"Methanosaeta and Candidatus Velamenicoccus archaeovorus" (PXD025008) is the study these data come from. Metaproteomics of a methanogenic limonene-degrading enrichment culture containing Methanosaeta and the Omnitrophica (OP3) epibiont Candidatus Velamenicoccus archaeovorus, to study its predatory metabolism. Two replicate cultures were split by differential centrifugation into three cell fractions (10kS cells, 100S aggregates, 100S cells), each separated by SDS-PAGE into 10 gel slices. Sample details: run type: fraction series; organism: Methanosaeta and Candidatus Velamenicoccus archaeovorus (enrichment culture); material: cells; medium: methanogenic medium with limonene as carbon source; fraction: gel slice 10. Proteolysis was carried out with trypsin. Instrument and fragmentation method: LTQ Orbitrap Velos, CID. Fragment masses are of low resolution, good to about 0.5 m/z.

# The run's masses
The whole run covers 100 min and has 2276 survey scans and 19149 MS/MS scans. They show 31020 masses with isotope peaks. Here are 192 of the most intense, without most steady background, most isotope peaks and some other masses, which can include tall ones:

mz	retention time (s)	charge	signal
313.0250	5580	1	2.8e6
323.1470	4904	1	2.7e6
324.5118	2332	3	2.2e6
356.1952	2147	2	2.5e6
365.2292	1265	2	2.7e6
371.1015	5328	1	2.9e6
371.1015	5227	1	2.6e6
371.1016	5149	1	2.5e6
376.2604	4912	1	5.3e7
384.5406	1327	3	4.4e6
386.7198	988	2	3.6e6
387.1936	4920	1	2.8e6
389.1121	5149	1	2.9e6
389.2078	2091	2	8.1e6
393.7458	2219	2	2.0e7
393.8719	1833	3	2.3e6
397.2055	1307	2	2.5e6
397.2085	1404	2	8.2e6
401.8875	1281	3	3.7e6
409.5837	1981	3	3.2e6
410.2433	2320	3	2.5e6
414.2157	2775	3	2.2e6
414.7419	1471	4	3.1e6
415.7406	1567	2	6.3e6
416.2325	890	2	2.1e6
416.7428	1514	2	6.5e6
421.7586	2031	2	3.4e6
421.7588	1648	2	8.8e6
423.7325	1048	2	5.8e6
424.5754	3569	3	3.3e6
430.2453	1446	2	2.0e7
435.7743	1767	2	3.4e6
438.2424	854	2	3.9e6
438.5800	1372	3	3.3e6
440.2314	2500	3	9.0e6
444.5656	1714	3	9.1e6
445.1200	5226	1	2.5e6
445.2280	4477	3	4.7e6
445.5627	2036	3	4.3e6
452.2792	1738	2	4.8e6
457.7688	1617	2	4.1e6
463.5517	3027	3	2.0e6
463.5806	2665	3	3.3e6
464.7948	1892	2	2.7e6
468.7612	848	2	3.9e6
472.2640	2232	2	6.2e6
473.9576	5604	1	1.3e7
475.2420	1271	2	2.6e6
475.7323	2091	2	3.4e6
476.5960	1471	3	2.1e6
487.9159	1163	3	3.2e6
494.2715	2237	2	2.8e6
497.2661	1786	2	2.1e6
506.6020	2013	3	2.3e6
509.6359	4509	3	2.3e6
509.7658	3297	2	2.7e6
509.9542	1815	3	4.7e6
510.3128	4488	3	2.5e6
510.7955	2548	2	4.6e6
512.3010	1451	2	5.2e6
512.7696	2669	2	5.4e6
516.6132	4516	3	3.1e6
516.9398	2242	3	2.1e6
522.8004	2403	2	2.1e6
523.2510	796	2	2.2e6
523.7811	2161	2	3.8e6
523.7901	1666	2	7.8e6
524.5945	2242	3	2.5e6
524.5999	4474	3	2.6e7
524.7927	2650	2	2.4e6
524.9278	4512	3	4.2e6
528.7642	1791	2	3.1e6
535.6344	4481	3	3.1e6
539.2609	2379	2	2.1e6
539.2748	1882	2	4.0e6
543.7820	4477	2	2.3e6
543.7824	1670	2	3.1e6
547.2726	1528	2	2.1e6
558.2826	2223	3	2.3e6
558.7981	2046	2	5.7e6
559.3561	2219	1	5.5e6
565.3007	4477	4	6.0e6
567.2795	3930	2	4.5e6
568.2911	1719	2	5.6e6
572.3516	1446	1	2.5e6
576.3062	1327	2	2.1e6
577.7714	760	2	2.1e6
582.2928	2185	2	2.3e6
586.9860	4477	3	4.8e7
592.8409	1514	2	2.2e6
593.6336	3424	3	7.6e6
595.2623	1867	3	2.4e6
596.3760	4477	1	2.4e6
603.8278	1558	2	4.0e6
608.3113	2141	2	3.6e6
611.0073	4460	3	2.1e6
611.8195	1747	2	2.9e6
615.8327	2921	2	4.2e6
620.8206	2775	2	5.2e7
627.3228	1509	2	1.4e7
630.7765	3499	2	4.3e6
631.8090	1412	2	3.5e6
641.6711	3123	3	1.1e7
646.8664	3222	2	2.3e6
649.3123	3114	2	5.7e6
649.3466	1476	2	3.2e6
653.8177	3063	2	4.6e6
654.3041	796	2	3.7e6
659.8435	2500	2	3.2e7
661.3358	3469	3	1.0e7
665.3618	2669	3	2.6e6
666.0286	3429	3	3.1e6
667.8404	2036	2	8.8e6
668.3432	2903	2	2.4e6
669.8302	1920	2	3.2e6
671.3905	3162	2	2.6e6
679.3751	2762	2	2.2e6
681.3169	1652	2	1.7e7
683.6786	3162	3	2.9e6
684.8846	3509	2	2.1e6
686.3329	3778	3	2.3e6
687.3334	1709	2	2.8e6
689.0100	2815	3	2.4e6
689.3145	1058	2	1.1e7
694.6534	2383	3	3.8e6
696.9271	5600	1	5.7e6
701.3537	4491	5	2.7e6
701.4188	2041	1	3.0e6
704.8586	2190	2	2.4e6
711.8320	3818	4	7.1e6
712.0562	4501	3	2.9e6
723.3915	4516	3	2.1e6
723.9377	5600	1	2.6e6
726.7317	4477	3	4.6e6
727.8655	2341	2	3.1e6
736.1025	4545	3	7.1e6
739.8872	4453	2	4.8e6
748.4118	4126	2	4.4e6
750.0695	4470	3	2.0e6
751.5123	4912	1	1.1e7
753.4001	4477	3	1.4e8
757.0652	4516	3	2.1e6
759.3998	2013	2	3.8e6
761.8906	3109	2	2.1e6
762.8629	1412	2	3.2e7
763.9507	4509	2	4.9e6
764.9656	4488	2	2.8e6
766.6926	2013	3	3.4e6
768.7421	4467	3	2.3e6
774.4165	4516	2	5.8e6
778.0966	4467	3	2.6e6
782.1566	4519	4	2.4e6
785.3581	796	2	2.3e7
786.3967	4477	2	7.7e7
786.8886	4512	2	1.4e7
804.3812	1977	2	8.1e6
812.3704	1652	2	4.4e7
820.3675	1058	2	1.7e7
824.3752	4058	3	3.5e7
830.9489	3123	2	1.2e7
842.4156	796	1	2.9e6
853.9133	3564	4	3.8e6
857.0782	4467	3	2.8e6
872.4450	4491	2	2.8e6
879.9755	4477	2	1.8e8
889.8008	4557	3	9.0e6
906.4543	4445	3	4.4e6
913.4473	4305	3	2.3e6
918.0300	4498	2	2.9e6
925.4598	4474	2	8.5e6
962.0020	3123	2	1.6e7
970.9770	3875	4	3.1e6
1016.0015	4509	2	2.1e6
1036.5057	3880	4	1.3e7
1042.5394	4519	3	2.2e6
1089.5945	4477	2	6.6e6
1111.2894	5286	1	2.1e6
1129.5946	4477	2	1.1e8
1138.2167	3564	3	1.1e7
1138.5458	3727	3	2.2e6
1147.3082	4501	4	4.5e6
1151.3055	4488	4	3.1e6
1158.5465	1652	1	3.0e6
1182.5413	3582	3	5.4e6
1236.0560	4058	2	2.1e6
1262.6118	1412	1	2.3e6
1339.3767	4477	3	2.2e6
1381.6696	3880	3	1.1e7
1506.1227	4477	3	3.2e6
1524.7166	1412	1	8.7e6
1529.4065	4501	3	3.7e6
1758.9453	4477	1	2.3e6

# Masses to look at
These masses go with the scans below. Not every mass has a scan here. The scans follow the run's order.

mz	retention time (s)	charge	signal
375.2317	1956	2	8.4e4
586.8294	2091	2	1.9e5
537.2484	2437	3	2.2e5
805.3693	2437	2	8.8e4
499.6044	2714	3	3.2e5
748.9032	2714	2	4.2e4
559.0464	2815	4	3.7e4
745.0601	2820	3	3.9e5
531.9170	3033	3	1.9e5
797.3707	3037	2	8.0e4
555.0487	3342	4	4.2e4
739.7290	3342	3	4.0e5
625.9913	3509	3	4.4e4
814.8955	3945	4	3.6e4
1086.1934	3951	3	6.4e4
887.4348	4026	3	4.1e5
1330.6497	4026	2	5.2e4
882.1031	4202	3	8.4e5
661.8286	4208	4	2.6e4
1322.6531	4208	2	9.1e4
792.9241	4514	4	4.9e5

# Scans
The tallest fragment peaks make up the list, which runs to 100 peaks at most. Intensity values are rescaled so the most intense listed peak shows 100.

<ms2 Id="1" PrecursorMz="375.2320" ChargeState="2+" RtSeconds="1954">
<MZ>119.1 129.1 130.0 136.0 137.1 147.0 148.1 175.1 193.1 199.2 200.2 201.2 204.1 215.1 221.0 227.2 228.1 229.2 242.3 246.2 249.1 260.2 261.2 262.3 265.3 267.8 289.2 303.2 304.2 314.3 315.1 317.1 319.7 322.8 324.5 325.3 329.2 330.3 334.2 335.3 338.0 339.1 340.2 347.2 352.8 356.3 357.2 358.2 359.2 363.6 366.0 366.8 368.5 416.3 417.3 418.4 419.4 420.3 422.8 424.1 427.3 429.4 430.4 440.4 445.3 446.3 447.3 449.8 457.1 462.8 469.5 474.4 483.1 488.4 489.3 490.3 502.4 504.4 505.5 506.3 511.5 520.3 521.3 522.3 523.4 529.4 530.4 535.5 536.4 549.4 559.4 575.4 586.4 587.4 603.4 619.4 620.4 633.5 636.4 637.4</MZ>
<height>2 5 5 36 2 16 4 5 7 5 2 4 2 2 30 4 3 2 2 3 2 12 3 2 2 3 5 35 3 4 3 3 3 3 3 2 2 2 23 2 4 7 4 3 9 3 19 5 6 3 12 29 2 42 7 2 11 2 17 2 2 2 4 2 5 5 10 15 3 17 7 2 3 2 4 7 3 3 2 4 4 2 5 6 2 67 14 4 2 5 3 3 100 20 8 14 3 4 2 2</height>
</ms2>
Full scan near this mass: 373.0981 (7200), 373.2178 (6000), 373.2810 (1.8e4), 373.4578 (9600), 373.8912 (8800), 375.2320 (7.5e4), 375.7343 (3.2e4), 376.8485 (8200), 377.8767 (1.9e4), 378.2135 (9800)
Leading candidate: YGLIGVK - very high, 98%
Annotated peaks: {"y1-H2O": 129.1, "y1": 147.0, "b2": 221.0, "y2": 246.2, "y3": 303.2, "b3": 334.2, "y4": 416.3, "y4 M+1": 417.3, "b4": 447.3, "b5": 504.4, "y5": 529.4, "y5 M+1": 530.4, "y6": 586.4, "y6 M+1": 587.4, "b6": 603.4}

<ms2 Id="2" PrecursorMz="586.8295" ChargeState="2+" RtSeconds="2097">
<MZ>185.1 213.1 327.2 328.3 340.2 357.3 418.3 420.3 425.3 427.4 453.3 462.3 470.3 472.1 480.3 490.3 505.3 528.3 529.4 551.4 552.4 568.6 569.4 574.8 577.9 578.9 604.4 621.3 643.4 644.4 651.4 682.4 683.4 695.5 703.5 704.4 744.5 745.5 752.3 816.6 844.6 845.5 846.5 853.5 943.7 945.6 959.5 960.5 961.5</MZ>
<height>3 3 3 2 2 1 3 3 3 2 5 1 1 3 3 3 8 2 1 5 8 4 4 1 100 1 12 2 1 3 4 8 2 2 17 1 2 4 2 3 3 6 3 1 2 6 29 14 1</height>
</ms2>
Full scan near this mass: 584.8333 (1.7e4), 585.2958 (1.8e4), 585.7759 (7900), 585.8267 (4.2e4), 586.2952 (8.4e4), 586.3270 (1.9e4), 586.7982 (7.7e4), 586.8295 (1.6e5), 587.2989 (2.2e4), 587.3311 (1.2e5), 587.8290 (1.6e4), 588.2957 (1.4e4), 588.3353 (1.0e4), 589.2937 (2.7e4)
Leading candidate: QVEIVVSGVDK - very high, 99%
Annotated peaks: {"b3-NH3": 340.2, "y4": 418.3, "b4-NH3": 453.3, "y5": 505.3, "b5-H2O": 551.4, "b5-NH3": 552.4, "b5": 569.4, "precursor-H2O^2+": 577.9, "y6": 604.4, "b6-NH3": 651.4, "y7": 703.5, "y7 M+1": 704.4, "y8": 816.6, "y9": 945.6}

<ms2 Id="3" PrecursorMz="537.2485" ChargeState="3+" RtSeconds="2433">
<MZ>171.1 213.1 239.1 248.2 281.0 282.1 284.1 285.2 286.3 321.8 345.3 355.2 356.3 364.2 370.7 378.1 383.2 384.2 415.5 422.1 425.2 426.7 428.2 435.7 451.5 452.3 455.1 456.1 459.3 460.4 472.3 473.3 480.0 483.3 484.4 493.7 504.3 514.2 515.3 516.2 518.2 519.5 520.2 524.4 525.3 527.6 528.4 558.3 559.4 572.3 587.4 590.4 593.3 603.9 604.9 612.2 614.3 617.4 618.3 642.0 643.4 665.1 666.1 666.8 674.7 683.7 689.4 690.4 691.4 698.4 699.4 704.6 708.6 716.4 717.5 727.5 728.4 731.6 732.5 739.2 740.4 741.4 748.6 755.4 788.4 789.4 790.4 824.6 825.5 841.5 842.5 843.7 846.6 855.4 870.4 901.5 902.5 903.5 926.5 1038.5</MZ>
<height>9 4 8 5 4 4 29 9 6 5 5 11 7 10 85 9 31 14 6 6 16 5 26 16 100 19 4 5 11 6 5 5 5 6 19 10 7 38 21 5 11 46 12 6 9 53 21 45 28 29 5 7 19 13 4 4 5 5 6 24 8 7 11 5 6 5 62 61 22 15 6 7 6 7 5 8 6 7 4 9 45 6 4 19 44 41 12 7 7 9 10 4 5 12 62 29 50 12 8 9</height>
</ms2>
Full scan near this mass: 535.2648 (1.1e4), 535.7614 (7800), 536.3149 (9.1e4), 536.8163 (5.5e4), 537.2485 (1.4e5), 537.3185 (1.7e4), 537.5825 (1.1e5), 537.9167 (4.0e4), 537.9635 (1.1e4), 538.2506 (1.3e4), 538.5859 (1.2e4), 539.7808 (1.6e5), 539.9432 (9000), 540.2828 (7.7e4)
Leading candidate: HIM(ox)EDIDPAFYSR - very high, 99%
Annotated peaks: {"y6^2+": 370.7, "b6^2+": 378.1, "y3": 425.2, "y7^2+": 428.2, "b7^2+": 435.7, "b8^2+": 484.4, "b9^2+": 519.5, "y4": 572.3, "b10^2+": 593.3, "y5": 643.4, "y6": 740.4, "y6 M+1": 741.4, "b6": 755.4, "y7": 855.4, "b7": 870.4, "b9": 1038.5}

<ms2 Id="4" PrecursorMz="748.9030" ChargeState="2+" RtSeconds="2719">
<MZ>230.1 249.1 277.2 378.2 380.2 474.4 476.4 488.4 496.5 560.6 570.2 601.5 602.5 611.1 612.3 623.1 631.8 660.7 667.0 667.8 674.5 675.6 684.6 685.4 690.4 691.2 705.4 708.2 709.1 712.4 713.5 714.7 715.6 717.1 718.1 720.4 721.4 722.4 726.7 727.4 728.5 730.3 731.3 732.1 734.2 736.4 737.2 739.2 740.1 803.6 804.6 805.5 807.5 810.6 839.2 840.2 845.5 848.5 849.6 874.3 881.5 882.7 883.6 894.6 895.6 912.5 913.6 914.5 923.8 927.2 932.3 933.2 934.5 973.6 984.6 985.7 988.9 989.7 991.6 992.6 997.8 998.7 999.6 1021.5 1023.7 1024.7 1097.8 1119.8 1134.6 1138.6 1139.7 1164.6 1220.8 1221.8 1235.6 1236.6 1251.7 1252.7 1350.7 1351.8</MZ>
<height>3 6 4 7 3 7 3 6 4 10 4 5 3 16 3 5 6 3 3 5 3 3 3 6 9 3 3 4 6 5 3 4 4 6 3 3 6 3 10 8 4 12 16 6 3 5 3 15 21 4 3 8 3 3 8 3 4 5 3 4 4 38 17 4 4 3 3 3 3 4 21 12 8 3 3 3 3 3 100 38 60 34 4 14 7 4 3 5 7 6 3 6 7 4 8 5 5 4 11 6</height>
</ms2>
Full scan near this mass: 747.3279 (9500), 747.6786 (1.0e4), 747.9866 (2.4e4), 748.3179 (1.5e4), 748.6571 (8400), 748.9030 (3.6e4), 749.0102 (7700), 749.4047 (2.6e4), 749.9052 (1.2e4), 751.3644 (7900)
Leading candidate: YLTKPFSADDLVK - very high, 99%
Annotated peaks: {"b2": 277.2, "b3": 378.2, "y4": 474.4, "b4-H2O": 488.4, "y10^2+": 560.6, "y11^2+": 611.1, "y7-NH3": 730.3, "precursor-H2O^2+": 740.1, "y8": 894.6, "y9-H2O": 973.6, "y9": 991.6, "y9 M+1": 992.6, "b9": 1023.7, "b9 M+1": 1024.7, "y10": 1119.8, "b10": 1138.6, "b10 M+1": 1139.7, "y11": 1220.8, "y11 M+1": 1221.8, "b11": 1251.7, "b11 M+1": 1252.7, "b12": 1350.7, "b12 M+1": 1351.8}

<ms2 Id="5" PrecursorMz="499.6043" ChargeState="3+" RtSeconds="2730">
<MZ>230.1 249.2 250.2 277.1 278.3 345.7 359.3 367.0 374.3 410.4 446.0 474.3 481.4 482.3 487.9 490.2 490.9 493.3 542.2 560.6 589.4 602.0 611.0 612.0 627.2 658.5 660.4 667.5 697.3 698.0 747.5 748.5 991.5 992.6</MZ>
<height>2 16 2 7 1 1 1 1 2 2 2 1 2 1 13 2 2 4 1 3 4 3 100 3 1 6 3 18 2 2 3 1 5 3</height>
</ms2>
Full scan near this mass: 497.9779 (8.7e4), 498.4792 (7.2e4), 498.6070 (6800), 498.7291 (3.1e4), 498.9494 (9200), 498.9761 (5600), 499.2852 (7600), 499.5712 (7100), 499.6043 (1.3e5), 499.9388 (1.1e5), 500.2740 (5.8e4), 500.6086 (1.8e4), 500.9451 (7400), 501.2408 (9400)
The same neutral mass as scan 4, at another charge and at about the same time. Recurring here: scan 4's b2, y9, y10^2+ and y11^2+.
Leading candidate: YLTKPFSADDLVK - very high, 99%
Annotated peaks: {"a2": 249.2, "b2": 277.1, "y10^2+": 560.6, "y5": 589.4, "y11-H2O^2+": 602.0, "y11^2+": 611.0, "y12-H2O^2+": 658.5, "y6": 660.4, "y12^2+": 667.5, "y7": 747.5, "y7 M+1": 748.5, "y9": 991.5, "y9 M+1": 992.6}

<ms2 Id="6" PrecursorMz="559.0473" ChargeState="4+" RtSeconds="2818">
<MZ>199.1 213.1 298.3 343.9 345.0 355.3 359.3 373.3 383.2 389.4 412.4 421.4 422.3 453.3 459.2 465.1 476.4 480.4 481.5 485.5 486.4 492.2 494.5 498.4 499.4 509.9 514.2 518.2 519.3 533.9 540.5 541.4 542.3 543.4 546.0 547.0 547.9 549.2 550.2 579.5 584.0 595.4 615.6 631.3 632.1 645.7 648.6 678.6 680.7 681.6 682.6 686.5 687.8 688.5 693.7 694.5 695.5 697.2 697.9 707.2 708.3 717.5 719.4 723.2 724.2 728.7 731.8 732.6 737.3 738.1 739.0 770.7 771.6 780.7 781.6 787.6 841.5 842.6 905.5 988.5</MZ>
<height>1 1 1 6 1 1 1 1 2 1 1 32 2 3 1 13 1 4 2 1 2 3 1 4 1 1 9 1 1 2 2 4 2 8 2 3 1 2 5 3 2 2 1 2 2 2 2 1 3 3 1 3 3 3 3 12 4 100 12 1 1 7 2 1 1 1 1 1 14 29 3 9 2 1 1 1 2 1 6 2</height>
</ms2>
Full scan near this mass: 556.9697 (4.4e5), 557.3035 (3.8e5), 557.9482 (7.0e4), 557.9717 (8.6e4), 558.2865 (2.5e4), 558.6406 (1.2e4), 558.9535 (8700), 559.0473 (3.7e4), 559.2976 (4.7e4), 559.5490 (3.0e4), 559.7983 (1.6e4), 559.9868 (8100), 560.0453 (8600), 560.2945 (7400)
Leading candidate: TPLSVPVM(ox)PEFHPVQTPAAAK - high, 90%
Annotated peaks: {"y7^2+": 343.9, "b8^2+": 421.4, "y13^3+": 465.1, "b5-H2O": 480.4, "b5": 498.4, "b5 M+1": 499.4, "y14^3+": 514.2, "y11^2+": 584.0, "y7": 686.5, "b7": 694.5, "b7 M+1": 695.5, "y13^2+": 697.2, "y14^2+": 770.7, "b8": 841.5, "b8 M+1": 842.6}

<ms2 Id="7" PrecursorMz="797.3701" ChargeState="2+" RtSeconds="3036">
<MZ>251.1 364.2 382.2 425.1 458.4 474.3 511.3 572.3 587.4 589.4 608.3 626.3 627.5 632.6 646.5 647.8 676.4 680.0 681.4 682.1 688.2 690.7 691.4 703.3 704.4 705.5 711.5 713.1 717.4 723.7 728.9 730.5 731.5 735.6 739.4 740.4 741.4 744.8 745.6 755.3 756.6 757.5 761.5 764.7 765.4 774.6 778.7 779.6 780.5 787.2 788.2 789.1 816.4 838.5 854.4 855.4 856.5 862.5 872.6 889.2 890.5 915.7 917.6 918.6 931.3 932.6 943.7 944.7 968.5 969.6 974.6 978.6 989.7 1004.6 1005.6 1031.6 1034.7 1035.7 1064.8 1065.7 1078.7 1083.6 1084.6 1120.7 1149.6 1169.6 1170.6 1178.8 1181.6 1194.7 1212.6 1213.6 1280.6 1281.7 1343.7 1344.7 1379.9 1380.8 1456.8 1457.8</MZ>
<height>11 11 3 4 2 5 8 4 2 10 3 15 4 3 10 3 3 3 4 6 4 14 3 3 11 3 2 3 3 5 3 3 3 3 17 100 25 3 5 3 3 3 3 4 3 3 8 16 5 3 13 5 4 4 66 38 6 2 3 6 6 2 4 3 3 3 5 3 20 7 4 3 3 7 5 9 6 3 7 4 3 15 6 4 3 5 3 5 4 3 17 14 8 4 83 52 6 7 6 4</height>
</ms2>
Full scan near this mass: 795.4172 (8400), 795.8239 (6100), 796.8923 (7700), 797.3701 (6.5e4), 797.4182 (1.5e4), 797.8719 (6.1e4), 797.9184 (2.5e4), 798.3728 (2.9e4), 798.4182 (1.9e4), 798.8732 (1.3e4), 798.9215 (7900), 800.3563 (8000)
Compared with scan 3, the neutral mass is about 16.00 Da lighter. The peaks in common include that scan's y4, y6 and y7. Moved by the same mass: scan 3's b6 to 739.4, b7 to 854.4.
Leading candidate: HIMEDIDPAFYSR - very high, 99%
Annotated peaks: {"b2": 251.1, "b3-H2O": 364.2, "b3": 382.2, "b4": 511.3, "y4": 572.3, "b5-H2O": 608.3, "b5": 626.3, "b5 M+1": 627.5, "y12^2+": 728.9, "b6": 739.4, "y6": 740.4, "y6 M+1": 741.4, "precursor-H2O^2+": 788.2, "b7": 854.4, "y7": 855.4, "y7 M+1": 856.5, "y8": 968.5, "y8 M+1": 969.6, "y9": 1083.6, "y9 M+1": 1084.6, "b10": 1169.6, "b10 M+1": 1170.6, "y10": 1212.6, "y10 M+1": 1213.6, "y11": 1343.7, "y11 M+1": 1344.7, "y12": 1456.8, "y12 M+1": 1457.8}

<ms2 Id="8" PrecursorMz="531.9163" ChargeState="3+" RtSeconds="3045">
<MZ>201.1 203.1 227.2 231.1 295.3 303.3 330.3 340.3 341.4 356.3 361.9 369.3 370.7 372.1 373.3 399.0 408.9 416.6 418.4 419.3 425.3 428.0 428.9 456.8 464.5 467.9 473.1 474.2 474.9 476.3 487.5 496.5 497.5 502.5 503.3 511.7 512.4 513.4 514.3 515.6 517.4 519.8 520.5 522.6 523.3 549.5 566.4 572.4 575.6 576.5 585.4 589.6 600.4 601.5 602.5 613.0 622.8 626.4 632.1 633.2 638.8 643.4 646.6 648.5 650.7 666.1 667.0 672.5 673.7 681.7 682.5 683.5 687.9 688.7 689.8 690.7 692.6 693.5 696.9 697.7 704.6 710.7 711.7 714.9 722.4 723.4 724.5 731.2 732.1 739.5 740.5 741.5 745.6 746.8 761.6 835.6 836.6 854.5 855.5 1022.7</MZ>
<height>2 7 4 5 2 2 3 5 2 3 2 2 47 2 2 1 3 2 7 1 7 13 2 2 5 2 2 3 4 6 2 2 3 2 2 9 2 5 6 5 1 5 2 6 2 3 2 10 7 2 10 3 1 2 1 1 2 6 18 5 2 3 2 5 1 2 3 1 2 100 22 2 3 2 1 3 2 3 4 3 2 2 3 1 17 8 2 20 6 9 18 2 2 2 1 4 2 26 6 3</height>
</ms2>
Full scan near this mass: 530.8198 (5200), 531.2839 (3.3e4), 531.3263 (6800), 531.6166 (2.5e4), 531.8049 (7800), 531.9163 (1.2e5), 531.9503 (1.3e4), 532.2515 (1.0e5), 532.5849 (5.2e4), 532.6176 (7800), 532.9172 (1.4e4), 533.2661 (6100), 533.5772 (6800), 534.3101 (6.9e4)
The same neutral mass as scan 7, at another charge and at about the same time. Shared peaks include that scan's b6, b7, y4 and y6.
Leading candidate: HIMEDIDPAFYSR - very high, 99%
Annotated peaks: {"y3": 425.3, "b7^2+": 428.0, "b9^2+": 511.7, "y4": 572.4, "b10^2+": 585.4, "y5": 643.4, "b11^2+": 667.0, "y6-H2O": 722.4, "y6-H2O M+1": 723.4, "b6": 739.5, "y6": 740.5, "y6 M+1": 741.5, "b7": 854.5, "b9": 1022.7}

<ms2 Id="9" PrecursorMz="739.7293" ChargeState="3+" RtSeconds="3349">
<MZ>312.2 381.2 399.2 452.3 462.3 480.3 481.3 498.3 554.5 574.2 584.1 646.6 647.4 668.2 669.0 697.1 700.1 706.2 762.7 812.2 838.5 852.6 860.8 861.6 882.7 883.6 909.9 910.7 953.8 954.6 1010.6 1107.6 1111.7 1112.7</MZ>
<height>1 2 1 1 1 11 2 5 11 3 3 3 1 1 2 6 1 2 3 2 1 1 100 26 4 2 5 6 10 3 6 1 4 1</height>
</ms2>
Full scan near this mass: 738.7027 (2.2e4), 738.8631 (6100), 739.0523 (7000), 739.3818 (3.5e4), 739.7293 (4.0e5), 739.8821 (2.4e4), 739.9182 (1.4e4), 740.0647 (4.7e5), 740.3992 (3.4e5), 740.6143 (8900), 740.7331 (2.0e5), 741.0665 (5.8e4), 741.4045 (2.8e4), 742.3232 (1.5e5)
Against scan 6, this peptide measures about 15.99 Da lighter. Shared peaks include scan 6's b5, y11^2+ and y13^2+. Shifted by that mass, divided by the ion's charge: that scan's y14^2+ to 762.7.
Leading candidate: TPLSVPVMPEFHPVQTPAAAK - high, 90%
Annotated peaks: {"b4-H2O": 381.2, "b5-H2O": 480.3, "b5-H2O M+1": 481.3, "b5": 498.3, "y16^3+": 574.2, "y11^2+": 584.1, "y13^2+": 697.1, "y14^2+": 762.7, "y15^2+": 812.2, "y16^2+": 860.8, "y9": 882.7, "y9 M+1": 883.6, "y17^2+": 909.9, "y18^2+": 953.8}

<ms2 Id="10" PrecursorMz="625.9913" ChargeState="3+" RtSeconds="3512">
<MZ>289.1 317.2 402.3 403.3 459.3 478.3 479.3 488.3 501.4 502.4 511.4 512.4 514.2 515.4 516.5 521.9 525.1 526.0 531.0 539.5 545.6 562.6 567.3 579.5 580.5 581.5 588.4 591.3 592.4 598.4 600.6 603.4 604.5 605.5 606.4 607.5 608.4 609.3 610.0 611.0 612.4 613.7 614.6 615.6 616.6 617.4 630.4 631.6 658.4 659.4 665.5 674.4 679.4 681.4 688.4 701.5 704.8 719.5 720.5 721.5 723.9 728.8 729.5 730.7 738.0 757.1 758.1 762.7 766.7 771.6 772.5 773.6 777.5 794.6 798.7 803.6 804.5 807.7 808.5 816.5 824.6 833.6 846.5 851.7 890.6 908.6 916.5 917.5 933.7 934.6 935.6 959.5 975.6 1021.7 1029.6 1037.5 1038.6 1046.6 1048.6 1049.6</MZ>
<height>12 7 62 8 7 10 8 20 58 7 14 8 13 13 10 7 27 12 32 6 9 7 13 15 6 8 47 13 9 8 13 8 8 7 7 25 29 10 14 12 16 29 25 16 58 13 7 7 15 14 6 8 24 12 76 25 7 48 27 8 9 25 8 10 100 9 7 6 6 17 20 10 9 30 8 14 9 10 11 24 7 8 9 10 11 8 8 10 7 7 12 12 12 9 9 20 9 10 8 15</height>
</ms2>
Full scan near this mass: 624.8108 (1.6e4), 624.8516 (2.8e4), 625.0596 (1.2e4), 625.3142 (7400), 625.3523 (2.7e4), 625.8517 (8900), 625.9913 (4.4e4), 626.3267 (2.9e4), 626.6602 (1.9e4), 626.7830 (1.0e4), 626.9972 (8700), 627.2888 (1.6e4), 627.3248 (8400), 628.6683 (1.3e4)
Leading candidate: LFLHYGDLTDAEVINR - very high, 99%
Annotated peaks: {"y2": 289.1, "y3": 402.3, "y3 M+1": 403.3, "y8^2+": 459.3, "y4": 501.4, "y4 M+1": 502.4, "b4": 511.4, "b9-H2O^2+": 521.9, "b9^2+": 531.0, "b10^2+": 588.4, "y5-H2O": 612.4, "y5": 630.4, "b5": 674.4, "b12^2+": 688.4, "y6": 701.5, "b13^2+": 738.0, "b14^2+": 794.6, "y14^2+": 808.5, "y7": 816.5, "b7": 846.5, "b15^2+": 851.7, "y8": 917.5, "b8": 959.5}

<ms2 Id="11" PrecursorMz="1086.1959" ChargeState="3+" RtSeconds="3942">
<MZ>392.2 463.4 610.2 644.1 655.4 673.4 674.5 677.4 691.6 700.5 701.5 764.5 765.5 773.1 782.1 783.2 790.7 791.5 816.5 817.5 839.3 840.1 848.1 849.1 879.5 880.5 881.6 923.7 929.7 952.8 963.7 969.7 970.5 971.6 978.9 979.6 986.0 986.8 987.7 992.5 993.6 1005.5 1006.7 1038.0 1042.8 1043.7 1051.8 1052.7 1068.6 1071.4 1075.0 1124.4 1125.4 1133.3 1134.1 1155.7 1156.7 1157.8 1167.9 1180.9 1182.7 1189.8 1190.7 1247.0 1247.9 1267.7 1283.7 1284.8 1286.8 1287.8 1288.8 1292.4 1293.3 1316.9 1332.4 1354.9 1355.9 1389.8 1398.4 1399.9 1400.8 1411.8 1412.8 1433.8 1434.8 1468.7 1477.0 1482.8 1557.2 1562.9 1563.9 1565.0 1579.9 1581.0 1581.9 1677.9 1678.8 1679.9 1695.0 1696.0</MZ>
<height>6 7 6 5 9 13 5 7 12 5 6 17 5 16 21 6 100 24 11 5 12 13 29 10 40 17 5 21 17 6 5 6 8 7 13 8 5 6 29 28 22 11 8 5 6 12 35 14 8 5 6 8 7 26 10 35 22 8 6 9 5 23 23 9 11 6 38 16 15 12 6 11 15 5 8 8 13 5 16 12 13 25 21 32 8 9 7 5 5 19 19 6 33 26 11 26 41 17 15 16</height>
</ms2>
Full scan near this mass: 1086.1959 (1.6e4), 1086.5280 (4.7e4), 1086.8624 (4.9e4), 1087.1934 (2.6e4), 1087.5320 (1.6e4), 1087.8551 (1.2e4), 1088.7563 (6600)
Leading candidate: AIHTSYPSNLSDLYDPAGAQYIDSTLASGTK - very high, 99%
Annotated peaks: {"y4": 392.2, "y5": 463.4, "b12^2+": 644.1, "b6-H2O": 655.4, "b6": 673.4, "b6 M+1": 674.5, "y7": 677.4, "b13^2+": 700.5, "y8": 764.5, "y8 M+1": 765.5, "b14^2+ or y16-NH3^2+": 782.1, "y16^2+": 790.7, "y17^2+": 848.1, "y9": 879.5, "y9 M+1": 880.5, "b17^2+": 923.7, "y18^2+": 929.7, "y19^2+": 986.0, "b19^2+": 987.7, "y10": 992.5, "y10 M+1": 993.6, "y20^2+": 1043.7, "b20^2+": 1051.8, "b21^2+": 1133.3, "y11": 1155.7, "y11 M+1": 1156.7, "b22^2+": 1189.8, "y12": 1283.7, "y12 M+1": 1284.8, "b12": 1286.8, "b12 M+1": 1287.8, "b13": 1399.9, "b13 M+1": 1400.8, "y14": 1411.8, "y14 M+1": 1412.8, "b28^2+": 1477.0, "y15": 1482.8, "b14": 1562.9, "b14 M+1": 1563.9, "y16": 1579.9, "y16 M+1": 1581.0, "b15": 1677.9, "y17": 1695.0, "y17 M+1": 1696.0}

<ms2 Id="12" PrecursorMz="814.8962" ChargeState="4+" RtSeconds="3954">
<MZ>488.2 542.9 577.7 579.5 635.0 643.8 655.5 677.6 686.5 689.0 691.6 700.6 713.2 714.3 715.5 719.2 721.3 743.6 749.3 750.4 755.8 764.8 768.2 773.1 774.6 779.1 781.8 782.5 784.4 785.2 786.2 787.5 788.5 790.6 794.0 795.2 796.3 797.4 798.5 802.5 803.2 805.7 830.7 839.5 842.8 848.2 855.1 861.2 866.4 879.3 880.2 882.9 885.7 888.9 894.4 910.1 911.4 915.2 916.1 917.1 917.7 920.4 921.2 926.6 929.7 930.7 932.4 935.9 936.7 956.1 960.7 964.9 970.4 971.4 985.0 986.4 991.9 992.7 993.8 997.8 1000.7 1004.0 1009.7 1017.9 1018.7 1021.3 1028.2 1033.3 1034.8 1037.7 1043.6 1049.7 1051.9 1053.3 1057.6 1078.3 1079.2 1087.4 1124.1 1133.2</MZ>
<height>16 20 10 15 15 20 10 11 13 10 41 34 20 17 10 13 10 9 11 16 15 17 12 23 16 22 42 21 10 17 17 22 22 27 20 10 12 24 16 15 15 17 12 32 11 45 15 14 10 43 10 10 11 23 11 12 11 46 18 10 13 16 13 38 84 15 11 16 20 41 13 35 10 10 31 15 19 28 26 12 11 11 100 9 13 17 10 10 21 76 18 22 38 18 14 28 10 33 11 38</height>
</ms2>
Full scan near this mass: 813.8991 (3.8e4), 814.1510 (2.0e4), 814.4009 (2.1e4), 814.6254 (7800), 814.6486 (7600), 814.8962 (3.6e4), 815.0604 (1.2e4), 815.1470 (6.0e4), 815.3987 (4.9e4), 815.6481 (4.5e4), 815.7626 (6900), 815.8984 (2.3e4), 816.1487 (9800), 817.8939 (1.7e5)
The same neutral mass as scan 11, at another charge and at about the same time. Shared peaks include scan 11's b13^2+, b20^2+, b21^2+, y9, y16^2+, y17^2+, y18^2+ and y20^2+.
Leading candidate: AIHTSYPSNLSDLYDPAGAQYIDSTLASGTK - high, 90%
Annotated peaks: {"b13^2+": 700.6, "b14^2+": 781.8, "y16^2+": 790.6, "b15^2+": 839.5, "y17^2+": 848.2, "y9": 879.3, "y9 M+1": 880.2, "y18^2+": 929.7, "b9": 971.4, "y20^2+": 1043.6, "b20^2+": 1051.9, "y21^2+": 1087.4, "b21^2+": 1133.2}

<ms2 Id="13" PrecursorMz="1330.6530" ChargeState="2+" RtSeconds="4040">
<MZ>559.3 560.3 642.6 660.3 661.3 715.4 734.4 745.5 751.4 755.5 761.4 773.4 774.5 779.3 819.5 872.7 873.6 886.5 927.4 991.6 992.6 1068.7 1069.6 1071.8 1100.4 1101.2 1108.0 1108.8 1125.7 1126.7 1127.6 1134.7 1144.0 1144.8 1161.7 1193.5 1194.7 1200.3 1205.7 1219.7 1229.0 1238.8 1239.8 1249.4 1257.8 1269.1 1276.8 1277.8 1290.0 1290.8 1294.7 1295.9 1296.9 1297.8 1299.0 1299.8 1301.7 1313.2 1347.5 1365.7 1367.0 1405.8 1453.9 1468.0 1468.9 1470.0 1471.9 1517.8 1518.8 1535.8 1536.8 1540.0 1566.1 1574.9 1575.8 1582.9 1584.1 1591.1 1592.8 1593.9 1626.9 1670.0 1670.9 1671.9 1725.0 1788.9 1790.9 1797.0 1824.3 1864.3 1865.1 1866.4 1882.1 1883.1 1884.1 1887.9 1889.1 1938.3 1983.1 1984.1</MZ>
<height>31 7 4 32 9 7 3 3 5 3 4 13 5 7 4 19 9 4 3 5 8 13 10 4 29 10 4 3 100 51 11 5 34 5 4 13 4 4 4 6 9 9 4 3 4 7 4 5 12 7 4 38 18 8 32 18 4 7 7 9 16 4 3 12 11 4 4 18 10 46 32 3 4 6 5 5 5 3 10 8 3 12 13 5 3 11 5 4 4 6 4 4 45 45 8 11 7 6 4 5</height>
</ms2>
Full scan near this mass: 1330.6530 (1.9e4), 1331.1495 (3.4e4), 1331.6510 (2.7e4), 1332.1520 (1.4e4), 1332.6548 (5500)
Leading candidate: M(ox)GGISGPYPDSDTAGIGPVVLTPEWK - very high, 99%
Annotated peaks: {"y4": 559.3, "y4 M+1": 560.3, "y5": 660.3, "y5 M+1": 661.3, "a8": 751.4, "y6-H2O": 755.5, "b8-H2O": 761.4, "y6": 773.4, "y6 M+1": 774.5, "b8": 779.3, "y7": 872.7, "y7 M+1": 873.6, "b10": 991.6, "y9": 1068.7, "y9 M+1": 1069.6, "y20^2+": 1071.8, "y21^2+": 1100.4, "y10": 1125.7, "y10 M+1": 1126.7, "y22^2+": 1144.0, "b12": 1193.5, "y23^2+": 1200.3, "y24^2+": 1229.0, "y11": 1238.8, "y11 M+1": 1239.8, "y12-H2O": 1277.8, "b13": 1294.7, "y12": 1295.9, "y12 M+1": 1296.9, "b14-H2O": 1347.5, "b14": 1365.7, "y13": 1367.0, "y14": 1468.0, "y14 M+1": 1468.9, "b16-H2O": 1517.8, "b16-H2O M+1": 1518.8, "b16": 1535.8, "b16 M+1": 1536.8, "b17-H2O": 1574.9, "b17-H2O M+1": 1575.8, "y15": 1582.9, "y15 M+1": 1584.1, "b17": 1592.8, "b17 M+1": 1593.9, "y16": 1670.0, "y16 M+1": 1670.9, "b19": 1788.9, "y18": 1882.1, "y18 M+1": 1883.1, "b20": 1887.9, "b20 M+1": 1889.1, "b21-H2O": 1983.1}

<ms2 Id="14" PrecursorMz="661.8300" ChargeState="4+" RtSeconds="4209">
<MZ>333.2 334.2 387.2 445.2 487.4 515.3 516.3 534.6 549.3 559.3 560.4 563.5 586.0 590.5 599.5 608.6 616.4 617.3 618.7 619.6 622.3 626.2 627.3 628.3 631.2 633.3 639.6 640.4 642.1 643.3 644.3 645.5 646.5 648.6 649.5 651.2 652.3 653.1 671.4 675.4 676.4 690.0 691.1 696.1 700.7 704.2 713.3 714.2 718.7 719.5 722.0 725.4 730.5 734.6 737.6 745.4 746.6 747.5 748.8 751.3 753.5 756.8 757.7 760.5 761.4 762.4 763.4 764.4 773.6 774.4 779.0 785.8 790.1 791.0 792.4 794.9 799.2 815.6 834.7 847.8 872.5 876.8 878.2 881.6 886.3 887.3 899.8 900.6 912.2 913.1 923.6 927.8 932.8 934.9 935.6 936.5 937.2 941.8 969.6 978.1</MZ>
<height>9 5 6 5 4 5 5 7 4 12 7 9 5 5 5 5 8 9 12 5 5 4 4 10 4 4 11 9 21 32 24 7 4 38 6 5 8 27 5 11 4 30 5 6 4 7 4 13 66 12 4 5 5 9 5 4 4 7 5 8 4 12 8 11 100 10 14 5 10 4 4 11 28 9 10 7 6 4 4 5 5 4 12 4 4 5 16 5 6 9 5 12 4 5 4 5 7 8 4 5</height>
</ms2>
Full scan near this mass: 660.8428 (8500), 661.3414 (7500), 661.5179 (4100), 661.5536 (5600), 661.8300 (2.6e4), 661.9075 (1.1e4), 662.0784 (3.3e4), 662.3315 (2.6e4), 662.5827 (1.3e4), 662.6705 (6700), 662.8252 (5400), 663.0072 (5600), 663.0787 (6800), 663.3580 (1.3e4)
Compared with scan 13, the neutral mass is about 16.00 Da lighter. Recurring here: that scan's y4, y6 and y7. Shifted by that mass: that scan's b8 to 763.4.
Leading candidate: MGGISGPYPDSDTAGIGPVVLTPEWK - high, 90%
Annotated peaks: {"y2": 333.2, "y4": 559.3, "y10^2+": 563.5, "y12^2+": 648.6, "y14^2+": 734.6, "b16^2+": 760.5, "b8": 763.4, "b8 M+1": 764.4, "y6": 773.6, "y6 M+1": 774.4, "y15^2+": 792.4, "y7": 872.5, "b19-H2O^2+": 878.2}

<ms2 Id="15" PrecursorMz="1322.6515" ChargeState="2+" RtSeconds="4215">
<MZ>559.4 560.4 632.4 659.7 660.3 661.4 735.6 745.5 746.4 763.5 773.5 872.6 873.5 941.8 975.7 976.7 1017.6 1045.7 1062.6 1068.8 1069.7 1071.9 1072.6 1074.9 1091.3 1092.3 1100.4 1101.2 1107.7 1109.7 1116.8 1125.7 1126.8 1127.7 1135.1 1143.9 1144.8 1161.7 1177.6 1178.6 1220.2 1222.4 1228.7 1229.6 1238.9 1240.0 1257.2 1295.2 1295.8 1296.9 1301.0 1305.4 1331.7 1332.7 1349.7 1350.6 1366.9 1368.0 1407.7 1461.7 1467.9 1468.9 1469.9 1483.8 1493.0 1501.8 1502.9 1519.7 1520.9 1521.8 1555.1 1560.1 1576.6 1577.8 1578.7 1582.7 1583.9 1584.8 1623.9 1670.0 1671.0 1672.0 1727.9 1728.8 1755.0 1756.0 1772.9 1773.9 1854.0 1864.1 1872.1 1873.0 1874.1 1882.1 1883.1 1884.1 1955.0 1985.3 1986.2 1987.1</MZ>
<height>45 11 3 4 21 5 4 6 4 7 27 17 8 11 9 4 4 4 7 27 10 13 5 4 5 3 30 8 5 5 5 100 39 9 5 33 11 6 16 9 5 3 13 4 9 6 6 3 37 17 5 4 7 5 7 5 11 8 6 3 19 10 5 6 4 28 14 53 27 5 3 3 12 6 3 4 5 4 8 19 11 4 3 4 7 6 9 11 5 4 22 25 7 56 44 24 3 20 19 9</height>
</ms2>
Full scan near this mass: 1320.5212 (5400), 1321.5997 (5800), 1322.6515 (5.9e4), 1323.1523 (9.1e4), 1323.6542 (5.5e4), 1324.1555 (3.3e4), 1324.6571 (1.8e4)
The same neutral mass as scan 14, at another charge and at about the same time. Recurring here: that scan's b8, y4, y6 and y7.
Leading candidate: MGGISGPYPDSDTAGIGPVVLTPEWK - very high, 99%
Annotated peaks: {"y4": 559.4, "y4 M+1": 560.4, "y5": 660.3, "y5 M+1": 661.4, "a8": 735.6, "b8-H2O": 745.5, "b8": 763.5, "y6": 773.5, "y7": 872.6, "y7 M+1": 873.5, "y18^2+": 941.8, "b11": 1062.6, "y9": 1068.8, "y9 M+1": 1069.7, "y20^2+": 1071.9, "y21^2+": 1100.4, "y10-H2O": 1107.7, "y10": 1125.7, "y10 M+1": 1126.8, "y22^2+": 1143.9, "b12": 1177.6, "b12 M+1": 1178.6, "y24^2+": 1228.7, "y11": 1238.9, "y11 M+1": 1240.0, "y25^2+": 1257.2, "y12": 1295.8, "y12 M+1": 1296.9, "b14-H2O": 1331.7, "b14-H2O M+1": 1332.7, "y13": 1366.9, "y13 M+1": 1368.0, "y14": 1467.9, "y14 M+1": 1468.9, "b16-H2O": 1501.8, "b16-H2O M+1": 1502.9, "b16": 1519.7, "b16 M+1": 1520.9, "y16": 1670.0, "y16 M+1": 1671.0, "b19-H2O": 1755.0, "b19-H2O M+1": 1756.0, "b19": 1772.9, "b19 M+1": 1773.9, "b20-H2O": 1854.0, "y18-H2O": 1864.1, "b20": 1872.1, "b20 M+1": 1873.0, "y18": 1882.1, "y18 M+1": 1883.1}

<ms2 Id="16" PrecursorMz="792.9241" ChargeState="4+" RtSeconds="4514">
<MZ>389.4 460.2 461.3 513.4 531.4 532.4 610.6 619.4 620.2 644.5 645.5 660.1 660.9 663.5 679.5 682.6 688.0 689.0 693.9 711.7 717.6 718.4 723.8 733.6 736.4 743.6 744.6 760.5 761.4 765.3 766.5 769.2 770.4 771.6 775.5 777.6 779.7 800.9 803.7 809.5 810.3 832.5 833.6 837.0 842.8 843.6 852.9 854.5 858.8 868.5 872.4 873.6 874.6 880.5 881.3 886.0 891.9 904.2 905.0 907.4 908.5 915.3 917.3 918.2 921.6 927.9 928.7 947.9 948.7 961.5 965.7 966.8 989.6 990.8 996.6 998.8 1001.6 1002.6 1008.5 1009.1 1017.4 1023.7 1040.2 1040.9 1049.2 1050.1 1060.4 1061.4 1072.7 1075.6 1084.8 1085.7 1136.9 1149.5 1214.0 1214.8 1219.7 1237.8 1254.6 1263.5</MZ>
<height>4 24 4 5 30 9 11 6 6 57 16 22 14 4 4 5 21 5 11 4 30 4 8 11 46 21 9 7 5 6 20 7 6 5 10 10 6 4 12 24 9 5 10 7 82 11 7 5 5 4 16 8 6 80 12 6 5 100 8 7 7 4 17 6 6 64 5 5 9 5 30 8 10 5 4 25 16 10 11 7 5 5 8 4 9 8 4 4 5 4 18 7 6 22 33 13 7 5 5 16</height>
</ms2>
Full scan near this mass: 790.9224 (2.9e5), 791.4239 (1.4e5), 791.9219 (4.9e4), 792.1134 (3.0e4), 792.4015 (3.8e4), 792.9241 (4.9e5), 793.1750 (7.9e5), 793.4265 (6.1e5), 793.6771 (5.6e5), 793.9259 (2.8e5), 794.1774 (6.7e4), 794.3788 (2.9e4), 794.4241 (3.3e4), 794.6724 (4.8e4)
Leading candidate: VPTPDVSLVDLTVEAEKTTTAEEVIAALEK - very high, 99%
Annotated peaks: {"y3": 389.4, "y4": 460.2, "y4 M+1": 461.3, "y5": 531.4, "y5 M+1": 532.4, "y6": 644.5, "y6 M+1": 645.5, "b14^2+": 733.6, "y7": 743.6, "y7 M+1": 744.6, "b8": 809.5, "b16^2+": 833.6, "y17^2+": 917.3, "b19-H2O^2+": 989.6, "b19^2+": 998.8, "y9": 1001.6, "y9 M+1": 1002.6, "b10": 1023.7, "b20^2+": 1049.2, "y10": 1072.7, "b21^2+": 1084.8, "b22^2+": 1149.5, "b23^2+": 1214.0, "b12-H2O": 1219.7, "b24^2+": 1263.5}

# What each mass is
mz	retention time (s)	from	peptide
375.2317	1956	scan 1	YGLIGVK
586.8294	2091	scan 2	QVEIVVSGVDK
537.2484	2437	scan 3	HIM(ox)EDIDPAFYSR
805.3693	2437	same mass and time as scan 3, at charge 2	HIM(ox)EDIDPAFYSR
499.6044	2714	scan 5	YLTKPFSADDLVK
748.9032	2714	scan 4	YLTKPFSADDLVK
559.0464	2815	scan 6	TPLSVPVM(ox)PEFHPVQTPAAAK
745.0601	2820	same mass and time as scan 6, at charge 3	TPLSVPVM(ox)PEFHPVQTPAAAK
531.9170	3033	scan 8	HIMEDIDPAFYSR
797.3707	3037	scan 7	HIMEDIDPAFYSR
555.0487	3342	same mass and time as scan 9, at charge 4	TPLSVPVMPEFHPVQTPAAAK
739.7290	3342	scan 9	TPLSVPVMPEFHPVQTPAAAK
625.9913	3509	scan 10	LFLHYGDLTDAEVINR
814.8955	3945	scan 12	AIHTSYPSNLSDLYDPAGAQYIDSTLASGTK
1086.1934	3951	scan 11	AIHTSYPSNLSDLYDPAGAQYIDSTLASGTK
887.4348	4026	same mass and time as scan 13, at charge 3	M(ox)GGISGPYPDSDTAGIGPVVLTPEWK
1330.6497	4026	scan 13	M(ox)GGISGPYPDSDTAGIGPVVLTPEWK
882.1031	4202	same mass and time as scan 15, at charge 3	MGGISGPYPDSDTAGIGPVVLTPEWK
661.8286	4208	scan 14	MGGISGPYPDSDTAGIGPVVLTPEWK
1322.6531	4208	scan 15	MGGISGPYPDSDTAGIGPVVLTPEWK
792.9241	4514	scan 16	VPTPDVSLVDLTVEAEKTTTAEEVIAALEK